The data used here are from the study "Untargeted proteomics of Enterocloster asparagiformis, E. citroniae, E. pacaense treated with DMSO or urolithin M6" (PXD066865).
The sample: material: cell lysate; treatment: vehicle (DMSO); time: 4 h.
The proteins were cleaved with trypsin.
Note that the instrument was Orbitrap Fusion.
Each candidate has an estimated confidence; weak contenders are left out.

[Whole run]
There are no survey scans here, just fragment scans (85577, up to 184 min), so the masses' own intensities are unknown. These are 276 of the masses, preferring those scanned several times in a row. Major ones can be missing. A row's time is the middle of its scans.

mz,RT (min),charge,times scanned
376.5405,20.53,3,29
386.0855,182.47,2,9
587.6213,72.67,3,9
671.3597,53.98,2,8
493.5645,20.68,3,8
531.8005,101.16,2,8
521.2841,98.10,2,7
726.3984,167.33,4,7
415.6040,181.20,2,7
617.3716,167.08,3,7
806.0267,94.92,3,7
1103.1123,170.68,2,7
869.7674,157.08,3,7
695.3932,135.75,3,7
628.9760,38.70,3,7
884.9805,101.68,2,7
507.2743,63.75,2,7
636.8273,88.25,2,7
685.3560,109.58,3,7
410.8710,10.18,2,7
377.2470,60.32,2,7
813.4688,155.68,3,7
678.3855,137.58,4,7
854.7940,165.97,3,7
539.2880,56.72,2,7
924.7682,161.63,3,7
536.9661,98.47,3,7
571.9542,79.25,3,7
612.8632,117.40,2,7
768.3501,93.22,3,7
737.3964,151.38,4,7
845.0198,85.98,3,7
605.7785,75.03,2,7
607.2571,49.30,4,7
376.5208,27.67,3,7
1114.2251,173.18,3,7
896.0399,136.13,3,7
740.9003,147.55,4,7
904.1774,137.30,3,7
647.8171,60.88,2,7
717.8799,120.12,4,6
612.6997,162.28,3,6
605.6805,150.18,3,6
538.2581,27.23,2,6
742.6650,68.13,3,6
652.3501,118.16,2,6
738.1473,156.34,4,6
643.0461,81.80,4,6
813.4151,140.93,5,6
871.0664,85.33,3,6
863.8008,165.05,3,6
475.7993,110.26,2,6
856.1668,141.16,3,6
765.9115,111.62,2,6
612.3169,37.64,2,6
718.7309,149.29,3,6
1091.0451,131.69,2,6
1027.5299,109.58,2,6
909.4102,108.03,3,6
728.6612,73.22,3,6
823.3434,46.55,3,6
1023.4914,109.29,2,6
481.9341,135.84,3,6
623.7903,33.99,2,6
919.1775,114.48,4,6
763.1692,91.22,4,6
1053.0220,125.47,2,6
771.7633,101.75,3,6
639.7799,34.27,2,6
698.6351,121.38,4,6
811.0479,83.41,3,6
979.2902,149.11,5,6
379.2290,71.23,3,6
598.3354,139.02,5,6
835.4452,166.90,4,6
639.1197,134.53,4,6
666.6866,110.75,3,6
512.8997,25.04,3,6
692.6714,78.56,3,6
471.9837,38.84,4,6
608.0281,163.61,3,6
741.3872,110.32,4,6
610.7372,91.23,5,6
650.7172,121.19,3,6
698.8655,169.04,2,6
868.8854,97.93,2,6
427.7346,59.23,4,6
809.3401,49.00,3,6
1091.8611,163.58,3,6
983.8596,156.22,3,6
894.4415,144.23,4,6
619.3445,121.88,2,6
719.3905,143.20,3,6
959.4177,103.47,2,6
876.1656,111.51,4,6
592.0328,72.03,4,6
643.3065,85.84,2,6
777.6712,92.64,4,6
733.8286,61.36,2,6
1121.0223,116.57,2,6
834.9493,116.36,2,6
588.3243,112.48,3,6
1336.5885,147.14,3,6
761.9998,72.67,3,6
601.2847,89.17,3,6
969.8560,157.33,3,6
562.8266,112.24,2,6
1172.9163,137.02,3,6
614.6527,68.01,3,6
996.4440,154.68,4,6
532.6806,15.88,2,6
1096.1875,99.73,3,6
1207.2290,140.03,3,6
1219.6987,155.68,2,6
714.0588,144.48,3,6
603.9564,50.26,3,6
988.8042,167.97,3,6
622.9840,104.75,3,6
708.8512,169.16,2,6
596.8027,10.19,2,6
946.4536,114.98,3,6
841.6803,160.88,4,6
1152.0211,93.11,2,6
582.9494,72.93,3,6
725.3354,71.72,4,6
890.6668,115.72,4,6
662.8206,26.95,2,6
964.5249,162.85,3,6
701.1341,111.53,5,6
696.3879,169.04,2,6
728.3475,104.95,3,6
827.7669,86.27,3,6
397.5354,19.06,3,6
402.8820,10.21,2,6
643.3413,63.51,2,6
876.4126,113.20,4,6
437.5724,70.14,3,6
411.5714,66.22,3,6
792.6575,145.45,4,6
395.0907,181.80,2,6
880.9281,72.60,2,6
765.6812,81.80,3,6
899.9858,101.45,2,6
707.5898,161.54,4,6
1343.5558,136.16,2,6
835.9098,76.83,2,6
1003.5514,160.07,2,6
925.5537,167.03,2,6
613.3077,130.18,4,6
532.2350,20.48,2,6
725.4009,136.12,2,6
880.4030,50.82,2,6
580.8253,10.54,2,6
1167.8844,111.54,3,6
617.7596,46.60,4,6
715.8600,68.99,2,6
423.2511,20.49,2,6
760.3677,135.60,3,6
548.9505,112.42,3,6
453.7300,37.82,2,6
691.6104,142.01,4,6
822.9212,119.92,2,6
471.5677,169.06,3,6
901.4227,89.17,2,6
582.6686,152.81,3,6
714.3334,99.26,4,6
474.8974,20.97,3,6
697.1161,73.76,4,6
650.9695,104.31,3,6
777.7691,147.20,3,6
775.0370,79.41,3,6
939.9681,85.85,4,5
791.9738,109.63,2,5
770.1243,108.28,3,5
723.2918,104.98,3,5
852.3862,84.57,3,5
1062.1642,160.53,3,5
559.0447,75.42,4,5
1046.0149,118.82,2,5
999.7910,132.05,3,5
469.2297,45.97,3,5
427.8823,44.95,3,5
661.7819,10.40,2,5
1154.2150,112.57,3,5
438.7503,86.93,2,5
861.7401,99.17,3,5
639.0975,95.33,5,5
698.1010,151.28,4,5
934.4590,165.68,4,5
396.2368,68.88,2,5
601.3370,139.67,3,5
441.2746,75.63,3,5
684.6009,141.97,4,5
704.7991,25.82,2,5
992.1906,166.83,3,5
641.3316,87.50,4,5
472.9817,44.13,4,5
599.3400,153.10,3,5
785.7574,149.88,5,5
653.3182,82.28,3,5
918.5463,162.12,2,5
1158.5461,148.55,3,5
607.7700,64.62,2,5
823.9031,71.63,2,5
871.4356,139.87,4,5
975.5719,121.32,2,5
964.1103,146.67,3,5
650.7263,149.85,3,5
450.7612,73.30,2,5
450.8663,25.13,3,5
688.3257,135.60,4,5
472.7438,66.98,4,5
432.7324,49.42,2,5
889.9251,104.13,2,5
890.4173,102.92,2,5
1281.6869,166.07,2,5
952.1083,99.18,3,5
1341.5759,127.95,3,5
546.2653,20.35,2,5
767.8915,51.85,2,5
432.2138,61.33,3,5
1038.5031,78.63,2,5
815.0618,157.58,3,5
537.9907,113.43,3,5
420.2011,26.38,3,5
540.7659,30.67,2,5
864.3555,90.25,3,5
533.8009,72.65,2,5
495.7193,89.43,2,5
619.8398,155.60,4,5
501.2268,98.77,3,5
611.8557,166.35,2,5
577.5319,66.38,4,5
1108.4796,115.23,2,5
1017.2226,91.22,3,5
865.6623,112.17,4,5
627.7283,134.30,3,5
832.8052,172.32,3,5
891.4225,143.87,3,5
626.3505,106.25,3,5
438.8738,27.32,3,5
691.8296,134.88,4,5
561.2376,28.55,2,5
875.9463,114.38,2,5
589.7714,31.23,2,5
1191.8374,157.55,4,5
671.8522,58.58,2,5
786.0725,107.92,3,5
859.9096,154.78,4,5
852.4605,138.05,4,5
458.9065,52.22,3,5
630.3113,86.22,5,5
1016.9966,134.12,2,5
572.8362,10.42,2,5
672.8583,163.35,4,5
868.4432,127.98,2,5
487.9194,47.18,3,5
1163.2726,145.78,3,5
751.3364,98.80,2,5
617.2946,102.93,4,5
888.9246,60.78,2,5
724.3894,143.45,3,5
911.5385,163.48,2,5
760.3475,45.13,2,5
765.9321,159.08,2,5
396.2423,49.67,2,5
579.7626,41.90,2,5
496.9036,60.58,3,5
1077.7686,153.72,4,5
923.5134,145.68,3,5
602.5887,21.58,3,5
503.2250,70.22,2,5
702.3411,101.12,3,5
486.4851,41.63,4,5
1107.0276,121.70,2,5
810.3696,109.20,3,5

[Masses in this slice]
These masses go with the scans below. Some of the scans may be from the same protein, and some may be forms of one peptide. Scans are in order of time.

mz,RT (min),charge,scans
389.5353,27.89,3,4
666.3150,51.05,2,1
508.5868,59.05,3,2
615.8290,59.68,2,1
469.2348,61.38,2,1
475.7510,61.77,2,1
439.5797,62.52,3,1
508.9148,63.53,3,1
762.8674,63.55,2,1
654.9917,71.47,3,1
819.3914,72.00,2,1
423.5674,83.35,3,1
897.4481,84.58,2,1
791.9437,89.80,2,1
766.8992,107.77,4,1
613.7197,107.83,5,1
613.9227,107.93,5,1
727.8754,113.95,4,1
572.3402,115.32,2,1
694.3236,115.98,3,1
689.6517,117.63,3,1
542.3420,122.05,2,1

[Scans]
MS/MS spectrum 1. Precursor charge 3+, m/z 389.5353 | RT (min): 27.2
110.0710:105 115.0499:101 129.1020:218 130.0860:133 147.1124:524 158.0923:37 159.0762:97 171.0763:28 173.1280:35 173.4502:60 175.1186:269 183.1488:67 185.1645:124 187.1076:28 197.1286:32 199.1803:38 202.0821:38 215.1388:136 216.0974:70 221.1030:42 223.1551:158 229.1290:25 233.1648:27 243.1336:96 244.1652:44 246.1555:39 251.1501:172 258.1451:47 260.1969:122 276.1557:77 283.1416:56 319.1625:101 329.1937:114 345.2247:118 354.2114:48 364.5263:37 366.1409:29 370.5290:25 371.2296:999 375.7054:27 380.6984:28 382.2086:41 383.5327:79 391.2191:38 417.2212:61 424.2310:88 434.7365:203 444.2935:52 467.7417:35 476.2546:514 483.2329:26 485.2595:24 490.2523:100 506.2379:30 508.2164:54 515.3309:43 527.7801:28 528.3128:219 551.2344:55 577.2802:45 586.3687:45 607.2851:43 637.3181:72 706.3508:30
Possible peptides: no peptide assigned

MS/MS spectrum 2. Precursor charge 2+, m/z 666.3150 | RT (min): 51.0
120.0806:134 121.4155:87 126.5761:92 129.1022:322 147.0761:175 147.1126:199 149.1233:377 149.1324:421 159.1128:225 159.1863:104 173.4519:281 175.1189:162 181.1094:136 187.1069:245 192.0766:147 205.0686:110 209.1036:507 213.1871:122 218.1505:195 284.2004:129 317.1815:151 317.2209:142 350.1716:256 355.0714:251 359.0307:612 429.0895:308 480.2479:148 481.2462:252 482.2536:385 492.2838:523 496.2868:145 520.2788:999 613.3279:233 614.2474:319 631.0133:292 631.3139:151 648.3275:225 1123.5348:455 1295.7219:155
Possible peptides:
#1 AHADDINYDVAK, 90%
Marked peaks: 147.1126 -> y1, 218.1505 -> y2, 317.2209 -> y3, 1123.5348 -> y10, 209.1036 -> b2, 129.1022 -> y1-18, 181.1094 -> a2

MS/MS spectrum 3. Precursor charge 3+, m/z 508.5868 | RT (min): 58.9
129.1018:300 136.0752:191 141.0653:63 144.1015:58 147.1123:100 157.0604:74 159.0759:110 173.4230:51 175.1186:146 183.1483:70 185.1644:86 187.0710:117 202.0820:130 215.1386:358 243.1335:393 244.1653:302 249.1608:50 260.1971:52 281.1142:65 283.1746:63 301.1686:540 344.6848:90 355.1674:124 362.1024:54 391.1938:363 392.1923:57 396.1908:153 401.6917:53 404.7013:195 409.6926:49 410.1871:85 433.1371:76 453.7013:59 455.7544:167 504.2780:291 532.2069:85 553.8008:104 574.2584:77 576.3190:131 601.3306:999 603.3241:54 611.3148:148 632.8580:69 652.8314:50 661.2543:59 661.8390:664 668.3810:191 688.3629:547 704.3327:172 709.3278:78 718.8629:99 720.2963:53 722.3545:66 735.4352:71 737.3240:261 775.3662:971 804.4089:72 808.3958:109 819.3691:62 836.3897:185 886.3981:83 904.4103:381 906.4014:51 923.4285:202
Possible peptides:
#1 SNTDRYVSPLSER, 99%
Marked peaks: 175.1186 -> y1, 391.1938 -> y3, 504.2780 -> y4, 601.3306 -> y5, 301.1686 -> y5^2+, 688.3629 -> y6, 344.6848 -> y6^2+, 553.8008 -> y9^2+, 611.3148 -> y10^2+, 661.8390 -> y11^2+, 718.8629 -> y12^2+, 202.0820 -> b2, 574.2584 -> b5, 737.3240 -> b6, 836.3897 -> b7, 923.4285 -> b8, 652.8314 -> y11-18^2+, 720.2963 -> b6-17, 819.3691 -> b7-17, 409.6926 -> b7-18^2+, 410.1871 -> b7-17^2+, 906.4014 -> b8-17, 453.7013 -> b8-17^2+, 709.3278 -> a6, 808.3958 -> a7, 136.0752 -> immonium Y

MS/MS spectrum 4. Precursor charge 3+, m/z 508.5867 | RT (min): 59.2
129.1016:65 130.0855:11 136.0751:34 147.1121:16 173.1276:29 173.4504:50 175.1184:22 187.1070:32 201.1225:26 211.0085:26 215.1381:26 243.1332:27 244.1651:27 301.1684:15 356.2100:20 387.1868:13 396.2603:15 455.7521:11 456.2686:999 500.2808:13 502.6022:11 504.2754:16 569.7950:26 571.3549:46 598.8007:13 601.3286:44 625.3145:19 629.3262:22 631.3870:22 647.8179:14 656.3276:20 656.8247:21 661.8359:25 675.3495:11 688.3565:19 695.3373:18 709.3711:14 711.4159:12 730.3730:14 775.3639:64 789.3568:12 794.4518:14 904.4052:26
The same precursor as scan 3 and at about the same time. The peaks in common include that scan's y1, y4, y5, y5^2+, y6 and y11^2+.
Possible peptides:
#1 SNTDRYVSPLSER, 90%
Marked peaks: 175.1184 -> y1, 504.2754 -> y4, 601.3286 -> y5, 301.1684 -> y5^2+, 688.3565 -> y6, 661.8359 -> y11^2+, 136.0751 -> immonium Y

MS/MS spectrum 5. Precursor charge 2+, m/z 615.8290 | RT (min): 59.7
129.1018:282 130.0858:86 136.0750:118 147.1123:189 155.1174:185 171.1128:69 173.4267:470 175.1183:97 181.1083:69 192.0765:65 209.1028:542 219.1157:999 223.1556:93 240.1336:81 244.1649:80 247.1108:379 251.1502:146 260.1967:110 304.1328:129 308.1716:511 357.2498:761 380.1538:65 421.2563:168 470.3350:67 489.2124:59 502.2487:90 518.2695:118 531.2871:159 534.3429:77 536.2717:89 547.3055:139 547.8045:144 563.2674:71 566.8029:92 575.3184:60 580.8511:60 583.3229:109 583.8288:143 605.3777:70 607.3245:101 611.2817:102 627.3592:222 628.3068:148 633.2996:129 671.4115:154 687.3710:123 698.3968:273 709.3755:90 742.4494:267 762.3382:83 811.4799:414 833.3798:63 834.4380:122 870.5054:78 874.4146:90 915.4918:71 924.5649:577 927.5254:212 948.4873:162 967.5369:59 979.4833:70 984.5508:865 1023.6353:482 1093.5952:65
Possible peptides:
#1 M[+15.9949]VGGQASNIPLK, 99%
Marked peaks: 147.1123 -> y1, 260.1967 -> y2, 357.2498 -> y3, 470.3350 -> y4, 671.4115 -> y6, 742.4494 -> y7, 870.5054 -> y8, 927.5254 -> y9, 984.5508 -> y10, 247.1108 -> b2, 304.1328 -> b3, 489.2124 -> b5, 874.4146 -> b9, 129.1018 -> y1-18, 130.0858 -> y1-17, 240.1336 -> b3-64, 219.1157 -> a2, 583.8288 -> precursor-64^2+, 607.3245 -> precursor-17^2+

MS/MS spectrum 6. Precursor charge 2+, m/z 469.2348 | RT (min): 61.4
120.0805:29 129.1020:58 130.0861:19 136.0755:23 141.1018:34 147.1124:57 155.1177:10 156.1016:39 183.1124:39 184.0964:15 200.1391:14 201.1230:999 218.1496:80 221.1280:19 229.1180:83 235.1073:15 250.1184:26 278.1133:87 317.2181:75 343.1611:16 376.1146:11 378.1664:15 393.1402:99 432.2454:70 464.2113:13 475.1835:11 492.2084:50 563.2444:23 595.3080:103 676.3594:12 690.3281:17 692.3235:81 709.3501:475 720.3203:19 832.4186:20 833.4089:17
Against scan 2, the neutral mass is about 394.16 Da lighter. Recurring here: that scan's y1, y2 and y3.
Possible peptides:
#1 DINYDVAK, 99%
Marked peaks: 147.1124 -> y1, 218.1496 -> y2, 317.2181 -> y3, 432.2454 -> y4, 595.3080 -> y5, 709.3501 -> y6, 229.1180 -> b2, 343.1611 -> b3, 720.3203 -> b6, 129.1020 -> y1-18, 130.0861 -> y1-17, 200.1391 -> y2-18, 692.3235 -> y6-17, 201.1230 -> a2, 250.1184 -> NY-28 internal, 278.1133 -> NY internal, 378.1664 -> YDV internal, 393.1402 -> NYD internal, 492.2084 -> NYDV internal, 136.0755 -> immonium Y

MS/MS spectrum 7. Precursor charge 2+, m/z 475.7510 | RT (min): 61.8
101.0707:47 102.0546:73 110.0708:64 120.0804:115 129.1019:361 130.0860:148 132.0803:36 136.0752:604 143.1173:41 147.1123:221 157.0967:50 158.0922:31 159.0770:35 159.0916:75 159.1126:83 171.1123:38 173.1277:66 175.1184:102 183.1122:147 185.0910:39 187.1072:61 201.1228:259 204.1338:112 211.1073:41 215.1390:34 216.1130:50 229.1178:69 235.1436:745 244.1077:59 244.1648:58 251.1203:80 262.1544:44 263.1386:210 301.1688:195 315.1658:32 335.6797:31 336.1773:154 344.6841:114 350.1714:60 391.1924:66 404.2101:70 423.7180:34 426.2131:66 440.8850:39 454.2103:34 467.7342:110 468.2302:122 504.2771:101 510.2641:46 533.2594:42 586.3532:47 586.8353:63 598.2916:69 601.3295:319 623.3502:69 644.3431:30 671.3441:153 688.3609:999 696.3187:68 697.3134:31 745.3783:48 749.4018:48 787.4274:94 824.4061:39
Against scan 4, the neutral mass is about 573.25 Da lighter. The peaks in common include that scan's y1, y4, y5, y5^2+ and y6.
Possible peptides:
#1 YVSPLSER, 99%
Marked peaks: 175.1184 -> y1, 391.1924 -> y3, 504.2771 -> y4, 601.3295 -> y5, 301.1688 -> y5^2+, 688.3609 -> y6, 344.6841 -> y6^2+, 787.4274 -> y7, 263.1386 -> b2, 350.1714 -> b3, 158.0922 -> y1-17, 335.6797 -> y6-18^2+, 235.1436 -> a2, 157.0967 -> SP-28 internal, 159.1126 -> VS-28 internal, 173.1277 -> LS-28 internal, 183.1122 -> LS-18 internal, 185.0910 -> SP internal, 187.1072 -> VS internal, 201.1228 -> LS internal, 102.0546 -> immonium E, 136.0752 -> immonium Y

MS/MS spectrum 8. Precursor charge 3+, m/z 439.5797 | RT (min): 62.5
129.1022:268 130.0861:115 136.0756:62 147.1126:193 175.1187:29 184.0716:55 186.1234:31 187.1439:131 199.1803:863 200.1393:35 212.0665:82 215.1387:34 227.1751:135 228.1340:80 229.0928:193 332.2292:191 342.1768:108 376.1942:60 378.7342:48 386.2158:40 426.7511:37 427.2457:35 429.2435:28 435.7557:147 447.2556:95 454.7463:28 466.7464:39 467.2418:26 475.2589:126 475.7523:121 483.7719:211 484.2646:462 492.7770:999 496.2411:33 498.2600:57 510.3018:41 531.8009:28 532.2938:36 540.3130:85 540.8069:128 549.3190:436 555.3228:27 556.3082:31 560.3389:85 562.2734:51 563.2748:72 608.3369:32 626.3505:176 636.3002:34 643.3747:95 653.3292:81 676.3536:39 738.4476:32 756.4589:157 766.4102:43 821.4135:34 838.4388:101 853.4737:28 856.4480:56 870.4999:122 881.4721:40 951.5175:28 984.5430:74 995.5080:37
Possible peptides: unknown

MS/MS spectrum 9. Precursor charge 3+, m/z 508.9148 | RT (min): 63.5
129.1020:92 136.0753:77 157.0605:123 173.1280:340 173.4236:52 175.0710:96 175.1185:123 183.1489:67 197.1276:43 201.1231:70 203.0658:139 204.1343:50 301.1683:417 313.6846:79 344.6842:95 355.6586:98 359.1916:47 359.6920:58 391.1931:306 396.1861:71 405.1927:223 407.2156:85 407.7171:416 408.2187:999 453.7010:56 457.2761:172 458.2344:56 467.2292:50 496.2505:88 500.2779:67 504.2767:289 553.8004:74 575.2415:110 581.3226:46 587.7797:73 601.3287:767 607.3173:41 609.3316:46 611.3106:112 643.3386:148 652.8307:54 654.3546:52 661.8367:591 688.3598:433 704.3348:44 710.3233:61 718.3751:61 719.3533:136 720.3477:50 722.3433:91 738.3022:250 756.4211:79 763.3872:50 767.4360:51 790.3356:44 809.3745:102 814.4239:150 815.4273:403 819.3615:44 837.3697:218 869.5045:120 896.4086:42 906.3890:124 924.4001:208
Compared with scan 7, the neutral mass is about 574.24 Da heavier. Shared peaks include that scan's y1, y3, y4, y5, y5^2+, y6 and y6^2+. Shifted by that mass: scan 7's b2 to 837.3697 (b7 here), b3 to 924.4001 (b8 here).
Possible peptides:
#1 SDTDRYVSPLSER, 99%
Marked peaks: 175.1185 -> y1, 391.1931 -> y3, 504.2767 -> y4, 601.3287 -> y5, 301.1683 -> y5^2+, 688.3598 -> y6, 344.6842 -> y6^2+, 553.8004 -> y9^2+, 611.3106 -> y10^2+, 661.8367 -> y11^2+, 719.3533 -> y12^2+, 203.0658 -> b2, 575.2415 -> b5, 738.3022 -> b6, 837.3697 -> b7, 924.4001 -> b8, 652.8307 -> y11-18^2+, 819.3615 -> b7-18, 906.3890 -> b8-18, 453.7010 -> b8-18^2+, 175.0710 -> a2, 809.3745 -> a7, 896.4086 -> a8, 173.1280 -> LS-28 internal, 201.1231 -> LS internal, 136.0753 -> immonium Y

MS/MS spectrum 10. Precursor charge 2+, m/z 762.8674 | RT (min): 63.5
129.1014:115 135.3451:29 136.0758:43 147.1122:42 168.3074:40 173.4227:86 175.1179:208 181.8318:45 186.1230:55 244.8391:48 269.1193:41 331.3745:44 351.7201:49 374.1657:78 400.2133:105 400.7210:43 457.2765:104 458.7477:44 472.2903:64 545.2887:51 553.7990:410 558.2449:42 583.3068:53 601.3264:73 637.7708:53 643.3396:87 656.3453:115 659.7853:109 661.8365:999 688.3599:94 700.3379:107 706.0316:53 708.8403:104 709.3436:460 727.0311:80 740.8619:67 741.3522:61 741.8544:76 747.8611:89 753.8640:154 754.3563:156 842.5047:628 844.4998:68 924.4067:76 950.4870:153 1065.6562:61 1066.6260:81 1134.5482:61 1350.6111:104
Same neutral mass as scan 9, in a different charge state and at about the same time. The peaks in common include that scan's b8, y1, y5, y6, y9^2+ and y11^2+.
Possible peptides:
#1 SDTDRYVSPLSER, 99%
Marked peaks: 175.1179 -> y1, 601.3264 -> y5, 688.3599 -> y6, 950.4870 -> y8, 553.7990 -> y9^2+, 661.8365 -> y11^2+, 924.4067 -> b8, 1134.5482 -> b10, 1350.6111 -> b12, 374.1657 -> y3-17, 545.2887 -> y9-17^2+, 753.8640 -> precursor-18^2+, 754.3563 -> precursor-17^2+, 136.0758 -> immonium Y

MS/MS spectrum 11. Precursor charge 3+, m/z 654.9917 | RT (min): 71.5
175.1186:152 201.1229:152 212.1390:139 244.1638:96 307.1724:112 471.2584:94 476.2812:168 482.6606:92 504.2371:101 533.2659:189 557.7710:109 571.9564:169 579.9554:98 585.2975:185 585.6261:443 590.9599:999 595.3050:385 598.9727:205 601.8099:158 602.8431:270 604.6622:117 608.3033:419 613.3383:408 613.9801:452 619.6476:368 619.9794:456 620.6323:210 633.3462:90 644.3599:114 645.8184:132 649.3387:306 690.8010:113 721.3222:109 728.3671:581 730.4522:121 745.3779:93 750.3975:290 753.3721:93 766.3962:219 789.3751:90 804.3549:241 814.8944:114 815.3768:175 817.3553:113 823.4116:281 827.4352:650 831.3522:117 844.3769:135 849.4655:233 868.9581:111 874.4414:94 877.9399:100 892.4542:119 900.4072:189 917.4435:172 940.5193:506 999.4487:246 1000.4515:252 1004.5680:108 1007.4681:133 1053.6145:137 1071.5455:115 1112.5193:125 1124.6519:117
Possible peptides:
#1 [+42.0106]-M[+15.9949]KNEDYAIIVDHTTVR, 95%
Marked peaks: 175.1186 -> y1, 476.2812 -> y4, 613.3383 -> y5, 307.1724 -> y5^2+, 728.3671 -> y6, 827.4352 -> y7, 940.5193 -> y8, 1053.6145 -> y9, 1124.6519 -> y10, 644.3599 -> y11^2+, 766.3962 -> y13^2+, 823.4116 -> y14^2+, 814.8944 -> y14-17^2+

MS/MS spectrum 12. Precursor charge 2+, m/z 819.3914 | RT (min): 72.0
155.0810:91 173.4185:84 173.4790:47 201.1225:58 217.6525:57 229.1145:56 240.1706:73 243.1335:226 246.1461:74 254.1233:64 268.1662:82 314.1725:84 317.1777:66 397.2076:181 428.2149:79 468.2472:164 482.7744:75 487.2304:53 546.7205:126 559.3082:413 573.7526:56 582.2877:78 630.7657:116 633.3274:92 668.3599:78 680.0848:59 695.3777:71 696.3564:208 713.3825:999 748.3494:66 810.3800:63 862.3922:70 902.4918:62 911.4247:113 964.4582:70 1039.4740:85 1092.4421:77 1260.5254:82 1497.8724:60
Possible peptides:
#1 LEIENQYDSQGVSR, 90%
Marked peaks: 633.3274 -> y6, 748.3494 -> y7, 911.4247 -> y8, 1039.4740 -> y9, 243.1335 -> b2, 582.2877 -> b5-17, 1260.5254 -> b11-17, 810.3800 -> precursor-18^2+

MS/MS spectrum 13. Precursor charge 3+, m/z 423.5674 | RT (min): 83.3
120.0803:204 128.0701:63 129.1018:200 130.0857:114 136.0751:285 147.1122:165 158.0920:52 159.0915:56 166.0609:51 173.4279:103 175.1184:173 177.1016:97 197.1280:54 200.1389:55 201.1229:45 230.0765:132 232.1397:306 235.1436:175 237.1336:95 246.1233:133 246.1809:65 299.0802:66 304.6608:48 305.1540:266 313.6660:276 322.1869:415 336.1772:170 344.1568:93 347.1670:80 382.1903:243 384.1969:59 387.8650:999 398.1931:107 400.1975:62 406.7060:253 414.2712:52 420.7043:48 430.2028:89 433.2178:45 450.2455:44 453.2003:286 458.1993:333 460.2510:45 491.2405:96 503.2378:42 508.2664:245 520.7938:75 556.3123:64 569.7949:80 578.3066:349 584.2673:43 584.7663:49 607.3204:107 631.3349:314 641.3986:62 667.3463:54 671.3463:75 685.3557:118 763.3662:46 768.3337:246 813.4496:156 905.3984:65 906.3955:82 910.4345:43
Possible peptides:
#1 IDNLKEYFVK, 99%
Marked peaks: 147.1122 -> y1, 246.1809 -> y2, 197.1280 -> y3^2+, 556.3123 -> y4, 685.3557 -> y5, 813.4496 -> y6, 520.7938 -> y8^2+, 578.3066 -> y9^2+, 129.1018 -> y1-18, 130.0857 -> y1-17, 667.3463 -> y5-18, 569.7949 -> y9-17^2+, 201.1229 -> a2, 120.0803 -> immonium F, 136.0751 -> immonium Y

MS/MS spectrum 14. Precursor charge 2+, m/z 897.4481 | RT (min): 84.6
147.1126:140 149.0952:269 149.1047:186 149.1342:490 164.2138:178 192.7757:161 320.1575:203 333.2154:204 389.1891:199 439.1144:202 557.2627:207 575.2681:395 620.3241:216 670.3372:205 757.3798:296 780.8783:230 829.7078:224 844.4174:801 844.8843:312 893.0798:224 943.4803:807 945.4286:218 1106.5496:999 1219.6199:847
Possible peptides:
#1 DSGTTLLYVSHSAESVK, 99%
Marked peaks: 147.1126 -> y1, 333.2154 -> y3, 620.3241 -> y6, 757.3798 -> y7, 844.4174 -> y8, 943.4803 -> y9, 1106.5496 -> y10, 1219.6199 -> y11, 575.2681 -> b6, 557.2627 -> b6-18, 670.3372 -> b7-18

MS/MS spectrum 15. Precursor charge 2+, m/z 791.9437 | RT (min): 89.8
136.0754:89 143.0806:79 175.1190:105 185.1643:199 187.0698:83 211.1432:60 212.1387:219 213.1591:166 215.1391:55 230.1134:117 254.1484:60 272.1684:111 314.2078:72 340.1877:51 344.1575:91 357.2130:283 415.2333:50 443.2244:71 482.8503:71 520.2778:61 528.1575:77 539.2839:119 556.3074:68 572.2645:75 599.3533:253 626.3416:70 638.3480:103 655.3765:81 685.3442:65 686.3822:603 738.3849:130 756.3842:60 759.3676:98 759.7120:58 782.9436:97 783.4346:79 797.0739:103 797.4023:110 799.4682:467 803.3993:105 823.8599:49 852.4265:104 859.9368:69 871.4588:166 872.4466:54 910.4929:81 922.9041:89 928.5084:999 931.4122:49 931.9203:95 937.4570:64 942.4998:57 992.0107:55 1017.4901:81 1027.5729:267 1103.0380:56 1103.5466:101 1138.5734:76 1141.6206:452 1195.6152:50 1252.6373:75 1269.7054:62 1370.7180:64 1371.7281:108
Possible peptides:
#1 VLTQNVEISPEVVR, 99%
Marked peaks: 175.1190 -> y1, 599.3533 -> y5, 686.3822 -> y6, 799.4682 -> y7, 928.5084 -> y8, 1027.5729 -> y9, 1141.6206 -> y10, 1370.7180 -> y12, 213.1591 -> b2, 314.2078 -> b3, 556.3074 -> b5, 655.3765 -> b6, 910.4929 -> y8-18, 626.3416 -> y11-18^2+, 539.2839 -> b5-17, 638.3480 -> b6-17, 185.1643 -> a2, 782.9436 -> precursor-18^2+, 783.4346 -> precursor-17^2+, 215.1391 -> LT internal, 230.1134 -> TQ internal, 344.1575 -> TQN internal, 443.2244 -> TQNV internal

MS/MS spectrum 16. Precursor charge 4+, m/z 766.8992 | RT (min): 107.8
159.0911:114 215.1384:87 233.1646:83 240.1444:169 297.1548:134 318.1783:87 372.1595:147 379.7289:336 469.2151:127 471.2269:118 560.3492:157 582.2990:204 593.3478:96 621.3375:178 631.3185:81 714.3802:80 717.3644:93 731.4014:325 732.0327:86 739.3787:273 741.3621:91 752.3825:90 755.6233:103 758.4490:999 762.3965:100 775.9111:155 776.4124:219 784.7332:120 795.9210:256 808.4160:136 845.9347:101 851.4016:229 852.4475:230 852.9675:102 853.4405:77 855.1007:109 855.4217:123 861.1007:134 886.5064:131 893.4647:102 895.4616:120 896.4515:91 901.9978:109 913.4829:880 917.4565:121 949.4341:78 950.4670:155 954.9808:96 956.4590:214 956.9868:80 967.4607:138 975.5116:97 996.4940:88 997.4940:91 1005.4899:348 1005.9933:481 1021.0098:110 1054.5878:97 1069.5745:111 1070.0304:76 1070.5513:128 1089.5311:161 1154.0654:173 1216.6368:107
Possible peptides:
#1 FADNYKDLPTLAFTHFQPAQPTTVGKR isolated at M+1, 55%
#2 FADTYKELPTLAFTHFQPAQPTTVGKR, 5%
More than one sequence is compatible with the scan.
Marked peaks (first sequence): 560.3492 -> y5, 758.4490 -> y7, 379.7289 -> y7^2+, 886.5064 -> y8, 1054.5878 -> y10, 893.4647 -> y16^2+, 967.4607 -> b8, 1005.4899 -> b17^2+, 1089.5311 -> b19^2+, 775.9111 -> y14-17^2+, 949.4341 -> b8-18, 996.4940 -> b17-18^2+, 762.3965 -> precursor-17^4+, 297.1548 -> QPA internal, 776.4124 -> y14-17^2+ iso1, 1005.9933 -> b17^2+ iso1

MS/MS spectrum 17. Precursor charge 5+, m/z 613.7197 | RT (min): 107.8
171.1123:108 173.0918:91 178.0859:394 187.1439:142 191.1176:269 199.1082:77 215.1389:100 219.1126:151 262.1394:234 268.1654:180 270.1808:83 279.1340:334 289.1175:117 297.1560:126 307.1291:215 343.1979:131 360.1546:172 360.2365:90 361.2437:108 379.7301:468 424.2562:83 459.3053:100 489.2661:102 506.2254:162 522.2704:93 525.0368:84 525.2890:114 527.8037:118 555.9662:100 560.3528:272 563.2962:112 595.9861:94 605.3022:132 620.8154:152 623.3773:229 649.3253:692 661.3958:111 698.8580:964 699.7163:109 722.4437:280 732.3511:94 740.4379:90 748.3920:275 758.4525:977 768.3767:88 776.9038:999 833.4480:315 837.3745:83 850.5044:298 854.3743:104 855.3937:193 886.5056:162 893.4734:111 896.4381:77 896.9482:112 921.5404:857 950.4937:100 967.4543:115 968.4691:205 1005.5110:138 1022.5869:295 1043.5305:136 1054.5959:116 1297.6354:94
Possible peptides:
#1 FADTYKELPTLAFTHFQPAQPTTVGKR, 65%
#2 FADNYKDLPTLAFTHFQPAQPTTVGKR isolated at M+1, 20%
More than one sequence is compatible with the scan.
Marked peaks (first sequence): 360.2365 -> y3, 459.3053 -> y4, 560.3528 -> y5, 661.3958 -> y6, 758.4525 -> y7, 379.7301 -> y7^2+, 886.5056 -> y8, 1054.5959 -> y10, 527.8037 -> y10^2+, 893.4734 -> y16^2+, 595.9861 -> y16^3+, 699.7163 -> y19^3+, 219.1126 -> b2, 855.3937 -> b7, 968.4691 -> b8, 740.4379 -> y7-18, 837.3745 -> b7-18, 191.1176 -> a2, 297.1560 -> QPA internal

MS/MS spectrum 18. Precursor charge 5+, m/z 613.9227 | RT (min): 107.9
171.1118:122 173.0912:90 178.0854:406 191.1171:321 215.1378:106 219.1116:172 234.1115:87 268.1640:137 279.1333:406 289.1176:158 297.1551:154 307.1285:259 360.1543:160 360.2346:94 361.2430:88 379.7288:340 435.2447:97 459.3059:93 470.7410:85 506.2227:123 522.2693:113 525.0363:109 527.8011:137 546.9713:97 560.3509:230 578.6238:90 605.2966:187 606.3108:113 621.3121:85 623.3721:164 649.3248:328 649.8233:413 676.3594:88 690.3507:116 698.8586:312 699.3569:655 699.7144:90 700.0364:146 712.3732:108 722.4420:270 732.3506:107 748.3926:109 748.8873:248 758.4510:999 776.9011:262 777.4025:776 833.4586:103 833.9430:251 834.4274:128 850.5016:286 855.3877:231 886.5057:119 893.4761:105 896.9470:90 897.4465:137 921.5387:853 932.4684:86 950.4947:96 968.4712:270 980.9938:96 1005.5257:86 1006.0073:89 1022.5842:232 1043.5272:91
Possible peptides:
#1 FADTYKELPTLAFTHFQPAQPTTVGKR isolated at M+1, 90%
Marked peaks: 360.2346 -> y3, 459.3059 -> y4, 560.3509 -> y5, 758.4510 -> y7, 379.7288 -> y7^2+, 886.5057 -> y8, 527.8011 -> y10^2+, 893.4761 -> y16^2+, 699.7144 -> y19^3+, 219.1116 -> b2, 855.3877 -> b7, 968.4712 -> b8, 1006.0073 -> b17^2+, 435.2447 -> y8-17^2+, 191.1171 -> a2, 297.1551 -> QPA internal

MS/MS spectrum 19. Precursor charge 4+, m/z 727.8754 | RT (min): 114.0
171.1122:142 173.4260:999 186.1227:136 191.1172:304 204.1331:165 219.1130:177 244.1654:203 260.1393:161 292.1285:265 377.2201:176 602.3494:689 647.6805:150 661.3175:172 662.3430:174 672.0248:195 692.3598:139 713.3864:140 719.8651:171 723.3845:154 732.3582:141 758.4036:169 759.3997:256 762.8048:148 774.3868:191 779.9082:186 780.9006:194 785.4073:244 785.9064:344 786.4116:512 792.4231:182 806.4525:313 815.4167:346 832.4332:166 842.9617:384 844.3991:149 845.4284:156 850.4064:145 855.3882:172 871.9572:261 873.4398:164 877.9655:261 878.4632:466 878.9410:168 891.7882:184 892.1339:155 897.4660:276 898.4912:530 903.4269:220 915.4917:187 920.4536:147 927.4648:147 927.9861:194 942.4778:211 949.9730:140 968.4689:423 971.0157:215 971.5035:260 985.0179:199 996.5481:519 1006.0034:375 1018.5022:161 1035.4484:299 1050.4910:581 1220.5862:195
Possible peptides:
#1 FADTYKELPTLAFTHFQPAQPTTVGK, 90%
Marked peaks: 204.1331 -> y2, 602.3494 -> y6, 898.4912 -> y9, 779.9082 -> y14^2+, 815.4167 -> y15^2+, 871.9572 -> y16^2+, 971.0157 -> y18^2+, 647.6805 -> y18^3+, 897.4660 -> y24^3+, 219.1130 -> b2, 855.3882 -> b7, 968.4689 -> b8, 1006.0034 -> b17^2+, 186.1227 -> y2-18, 713.3864 -> y7-17, 191.1172 -> a2, 723.3845 -> precursor-18^4+

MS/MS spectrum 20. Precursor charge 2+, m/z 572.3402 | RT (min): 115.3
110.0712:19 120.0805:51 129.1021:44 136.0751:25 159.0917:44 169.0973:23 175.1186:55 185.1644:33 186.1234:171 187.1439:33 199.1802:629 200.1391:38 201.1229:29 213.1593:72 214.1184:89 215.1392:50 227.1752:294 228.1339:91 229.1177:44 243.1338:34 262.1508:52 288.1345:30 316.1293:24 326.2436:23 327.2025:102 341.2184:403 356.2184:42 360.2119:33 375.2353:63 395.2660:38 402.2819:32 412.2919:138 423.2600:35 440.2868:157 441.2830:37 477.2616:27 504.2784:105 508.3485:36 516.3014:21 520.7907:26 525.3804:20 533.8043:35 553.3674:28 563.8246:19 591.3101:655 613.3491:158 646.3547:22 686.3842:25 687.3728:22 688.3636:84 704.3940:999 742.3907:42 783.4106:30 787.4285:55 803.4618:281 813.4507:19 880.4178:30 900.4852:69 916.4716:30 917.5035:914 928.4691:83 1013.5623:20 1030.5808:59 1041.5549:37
Possible peptides:
#1 LLNVLSELSR, 99%
Marked peaks: 175.1186 -> y1, 262.1508 -> y2, 375.2353 -> y3, 504.2784 -> y4, 591.3101 -> y5, 704.3940 -> y6, 803.4618 -> y7, 917.5035 -> y8, 1030.5808 -> y9, 227.1752 -> b2, 341.2184 -> b3, 440.2868 -> b4, 553.3674 -> b5, 686.3842 -> y6-18, 687.3728 -> y6-17, 900.4852 -> y8-17, 1013.5623 -> y9-17, 423.2600 -> b4-17, 199.1802 -> a2, 412.2919 -> a4, 563.8246 -> precursor-17^2+, 185.1644 -> VL-28 internal, 186.1234 -> NV-28 internal, 200.1391 -> LN-28 internal, 201.1229 -> LS internal, 213.1593 -> VL internal, 214.1184 -> NV internal, 215.1392 -> EL-28 internal, 228.1339 -> LN internal, 243.1338 -> EL internal, 327.2025 -> LNV internal

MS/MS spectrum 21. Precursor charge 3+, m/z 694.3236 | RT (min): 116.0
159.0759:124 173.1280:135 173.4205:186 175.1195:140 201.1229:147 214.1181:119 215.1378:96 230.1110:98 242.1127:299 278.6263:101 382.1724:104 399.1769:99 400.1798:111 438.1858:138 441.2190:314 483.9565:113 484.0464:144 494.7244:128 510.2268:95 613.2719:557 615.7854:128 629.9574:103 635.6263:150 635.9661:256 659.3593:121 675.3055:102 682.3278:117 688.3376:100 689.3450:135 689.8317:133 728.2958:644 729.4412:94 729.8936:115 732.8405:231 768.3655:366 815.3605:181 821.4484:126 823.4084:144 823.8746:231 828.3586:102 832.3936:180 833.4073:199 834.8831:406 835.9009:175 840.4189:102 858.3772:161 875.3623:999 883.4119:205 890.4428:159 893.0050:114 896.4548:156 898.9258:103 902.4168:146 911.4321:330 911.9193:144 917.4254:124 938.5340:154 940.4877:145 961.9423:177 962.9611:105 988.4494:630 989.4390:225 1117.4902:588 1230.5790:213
Possible peptides:
#1 GTTGTQASFLELFDGDHER, 99%
Marked peaks: 175.1195 -> y1, 441.2190 -> y3, 278.6263 -> y4^2+, 613.2719 -> y5, 728.2958 -> y6, 875.3623 -> y7, 438.1858 -> y7^2+, 988.4494 -> y8, 494.7244 -> y8^2+, 1117.4902 -> y9, 1230.5790 -> y10, 615.7854 -> y10^2+, 732.8405 -> y12^2+, 768.3655 -> y13^2+, 832.3936 -> y14^2+, 911.4321 -> y16^2+, 961.9423 -> y17^2+, 159.0759 -> b2, 823.8746 -> y14-17^2+, 902.4168 -> y16-18^2+, 242.1127 -> b3-18, 400.1798 -> b5-18

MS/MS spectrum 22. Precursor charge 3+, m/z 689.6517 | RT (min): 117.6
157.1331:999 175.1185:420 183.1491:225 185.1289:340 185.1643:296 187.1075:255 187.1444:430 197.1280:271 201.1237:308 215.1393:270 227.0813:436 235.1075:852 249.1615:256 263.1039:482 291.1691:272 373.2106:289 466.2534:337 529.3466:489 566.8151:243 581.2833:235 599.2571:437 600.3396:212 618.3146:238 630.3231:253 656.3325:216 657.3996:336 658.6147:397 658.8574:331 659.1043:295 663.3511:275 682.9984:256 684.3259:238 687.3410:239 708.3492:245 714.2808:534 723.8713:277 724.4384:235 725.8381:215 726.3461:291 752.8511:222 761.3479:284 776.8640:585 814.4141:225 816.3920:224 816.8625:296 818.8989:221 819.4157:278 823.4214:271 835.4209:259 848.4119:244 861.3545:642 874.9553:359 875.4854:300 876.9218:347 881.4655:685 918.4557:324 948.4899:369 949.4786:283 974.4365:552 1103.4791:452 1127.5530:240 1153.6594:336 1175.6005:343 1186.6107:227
Possible peptides:
#1 GTTGTQASFLELFDGDHDR, 90%
Marked peaks: 175.1185 -> y1, 599.2571 -> y5, 714.2808 -> y6, 861.3545 -> y7, 974.4365 -> y8, 1103.4791 -> y9, 725.8381 -> y12^2+, 761.3479 -> y13^2+, 263.1039 -> y4-17^2+, 752.8511 -> y13-17^2+, 816.3920 -> y14-18^2+, 816.8625 -> y14-17^2+, 726.3461 -> y12^2+ iso1

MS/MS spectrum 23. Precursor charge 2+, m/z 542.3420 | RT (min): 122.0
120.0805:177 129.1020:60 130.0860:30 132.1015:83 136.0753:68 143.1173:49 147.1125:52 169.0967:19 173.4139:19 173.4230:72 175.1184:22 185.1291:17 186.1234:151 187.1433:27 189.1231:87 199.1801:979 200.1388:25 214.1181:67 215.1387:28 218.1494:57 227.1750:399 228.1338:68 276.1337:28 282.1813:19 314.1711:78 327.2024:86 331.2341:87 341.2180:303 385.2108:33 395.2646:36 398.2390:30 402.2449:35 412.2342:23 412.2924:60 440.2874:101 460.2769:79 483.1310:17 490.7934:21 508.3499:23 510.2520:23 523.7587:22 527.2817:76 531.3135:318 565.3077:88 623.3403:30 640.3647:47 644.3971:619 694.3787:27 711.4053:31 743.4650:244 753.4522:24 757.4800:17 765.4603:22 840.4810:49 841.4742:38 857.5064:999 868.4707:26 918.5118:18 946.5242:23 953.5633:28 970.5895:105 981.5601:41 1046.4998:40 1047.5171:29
Possible peptides:
#1 LINVIAELAK, 50%
#2 LLNVLAELAK, 50%
The I/L forms fit the peaks equally well.
Marked peaks (first sequence): 147.1125 -> y1, 218.1494 -> y2, 331.2341 -> y3, 460.2769 -> y4, 531.3135 -> y5, 644.3971 -> y6, 743.4650 -> y7, 857.5064 -> y8, 970.5895 -> y9, 227.1750 -> b2, 341.2180 -> b3, 440.2874 -> b4, 753.4522 -> b7, 129.1020 -> y1-18, 130.0860 -> y1-17, 200.1388 -> y2-18, 840.4810 -> y8-17, 953.5633 -> y9-17, 199.1801 -> a2, 412.2924 -> a4, 185.1291 -> IA internal, 186.1234 -> NV-28 internal, 214.1181 -> NV internal, 228.1338 -> IN internal, 314.1711 -> IAE internal, 327.2024 -> INV internal, 385.2108 -> AELA internal, 398.2390 -> NVIA internal

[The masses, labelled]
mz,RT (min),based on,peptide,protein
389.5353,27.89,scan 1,unlabelled,-
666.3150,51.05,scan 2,AHADDINYDVAK,a variant or close relative of Adenylosuccinate lyase (A0ABV2FQU3)
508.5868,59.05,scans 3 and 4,SNTDRYVSPLSER,a variant or close relative of Adenylosuccinate lyase (A0ABV2FQU3)
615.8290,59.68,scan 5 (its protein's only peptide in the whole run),M[+15.9949]VGGQASNIPLK,secY (rests on one peptide)
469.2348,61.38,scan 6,DINYDVAK,Adenylosuccinate lyase (A0ABV2FQU3)
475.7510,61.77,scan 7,YVSPLSER,Adenylosuccinate lyase (A0ABV2FQU3)
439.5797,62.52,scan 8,unlabelled,-
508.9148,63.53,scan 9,SDTDRYVSPLSER,Adenylosuccinate lyase (A0ABV2FQU3)
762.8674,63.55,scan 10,SDTDRYVSPLSER,Adenylosuccinate lyase (A0ABV2FQU3)
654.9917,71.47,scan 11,[+42.0106]-M[+15.9949]KNEDYAIIVDHTTVR,"ABC transporter, ATP-binding protein (C0CVQ7)"
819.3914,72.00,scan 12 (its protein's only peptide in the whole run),LEIENQYDSQGVSR,Cell wall-binding protein (A0AA41FDH7) (rests on one peptide)
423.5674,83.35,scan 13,IDNLKEYFVK,"ABC transporter, ATP-binding protein (C0CVQ7)"
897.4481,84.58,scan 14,DSGTTLLYVSHSAESVK,"ABC transporter, ATP-binding protein (C0CVQ7)"
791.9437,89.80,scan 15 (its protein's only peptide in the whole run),VLTQNVEISPEVVR,Putative cyclase (C0DBD0) (rests on one peptide)
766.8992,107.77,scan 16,FADNYKDLPTLAFTHFQPAQPTTVGKR isolated at M+1 (uncertain),"Adenylosuccinate lyase (A0ABV2FQU3), if the peptide is right"
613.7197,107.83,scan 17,FADTYKELPTLAFTHFQPAQPTTVGKR (uncertain),"a variant or close relative of Adenylosuccinate lyase (A0ABV2FQU3), if the peptide is right"
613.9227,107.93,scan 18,FADTYKELPTLAFTHFQPAQPTTVGKR isolated at M+1,a variant or close relative of Adenylosuccinate lyase (A0ABV2FQU3)
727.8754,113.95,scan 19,FADTYKELPTLAFTHFQPAQPTTVGK,a variant or close relative of Adenylosuccinate lyase (A0ABV2FQU3)
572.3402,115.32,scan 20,LLNVLSELSR,Adenylosuccinate lyase (A0ABV2FQU3)
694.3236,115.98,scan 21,GTTGTQASFLELFDGDHER,Adenylosuccinate lyase (A0ABV2FQU3)
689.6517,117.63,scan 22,GTTGTQASFLELFDGDHDR,a variant or close relative of Adenylosuccinate lyase (A0ABV2FQU3)
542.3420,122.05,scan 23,LINVIAELAK (I or L uncertain),a variant or close relative of Adenylosuccinate lyase (A0ABV2FQU3)

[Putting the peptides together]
- Scans 2, 3, 4, 6, 7, 9, 10, 18, 19, 20, 21, 22 and 23: 11 peptides of Adenylosuccinate lyase (ABID13_000003, A0ABV2FQU3, Enterocloster citroniae) or of its close relatives. Scans 16 and 17 may belong here too.
- Scans 11, 13 and 14: 3 peptides of ABC transporter, ATP-binding protein (CLOSTASPAR_01060, C0CVQ7, [Clostridium] asparagiforme). These scans cover residues 1-16, 24-33 and 199-215 of its 248 residues.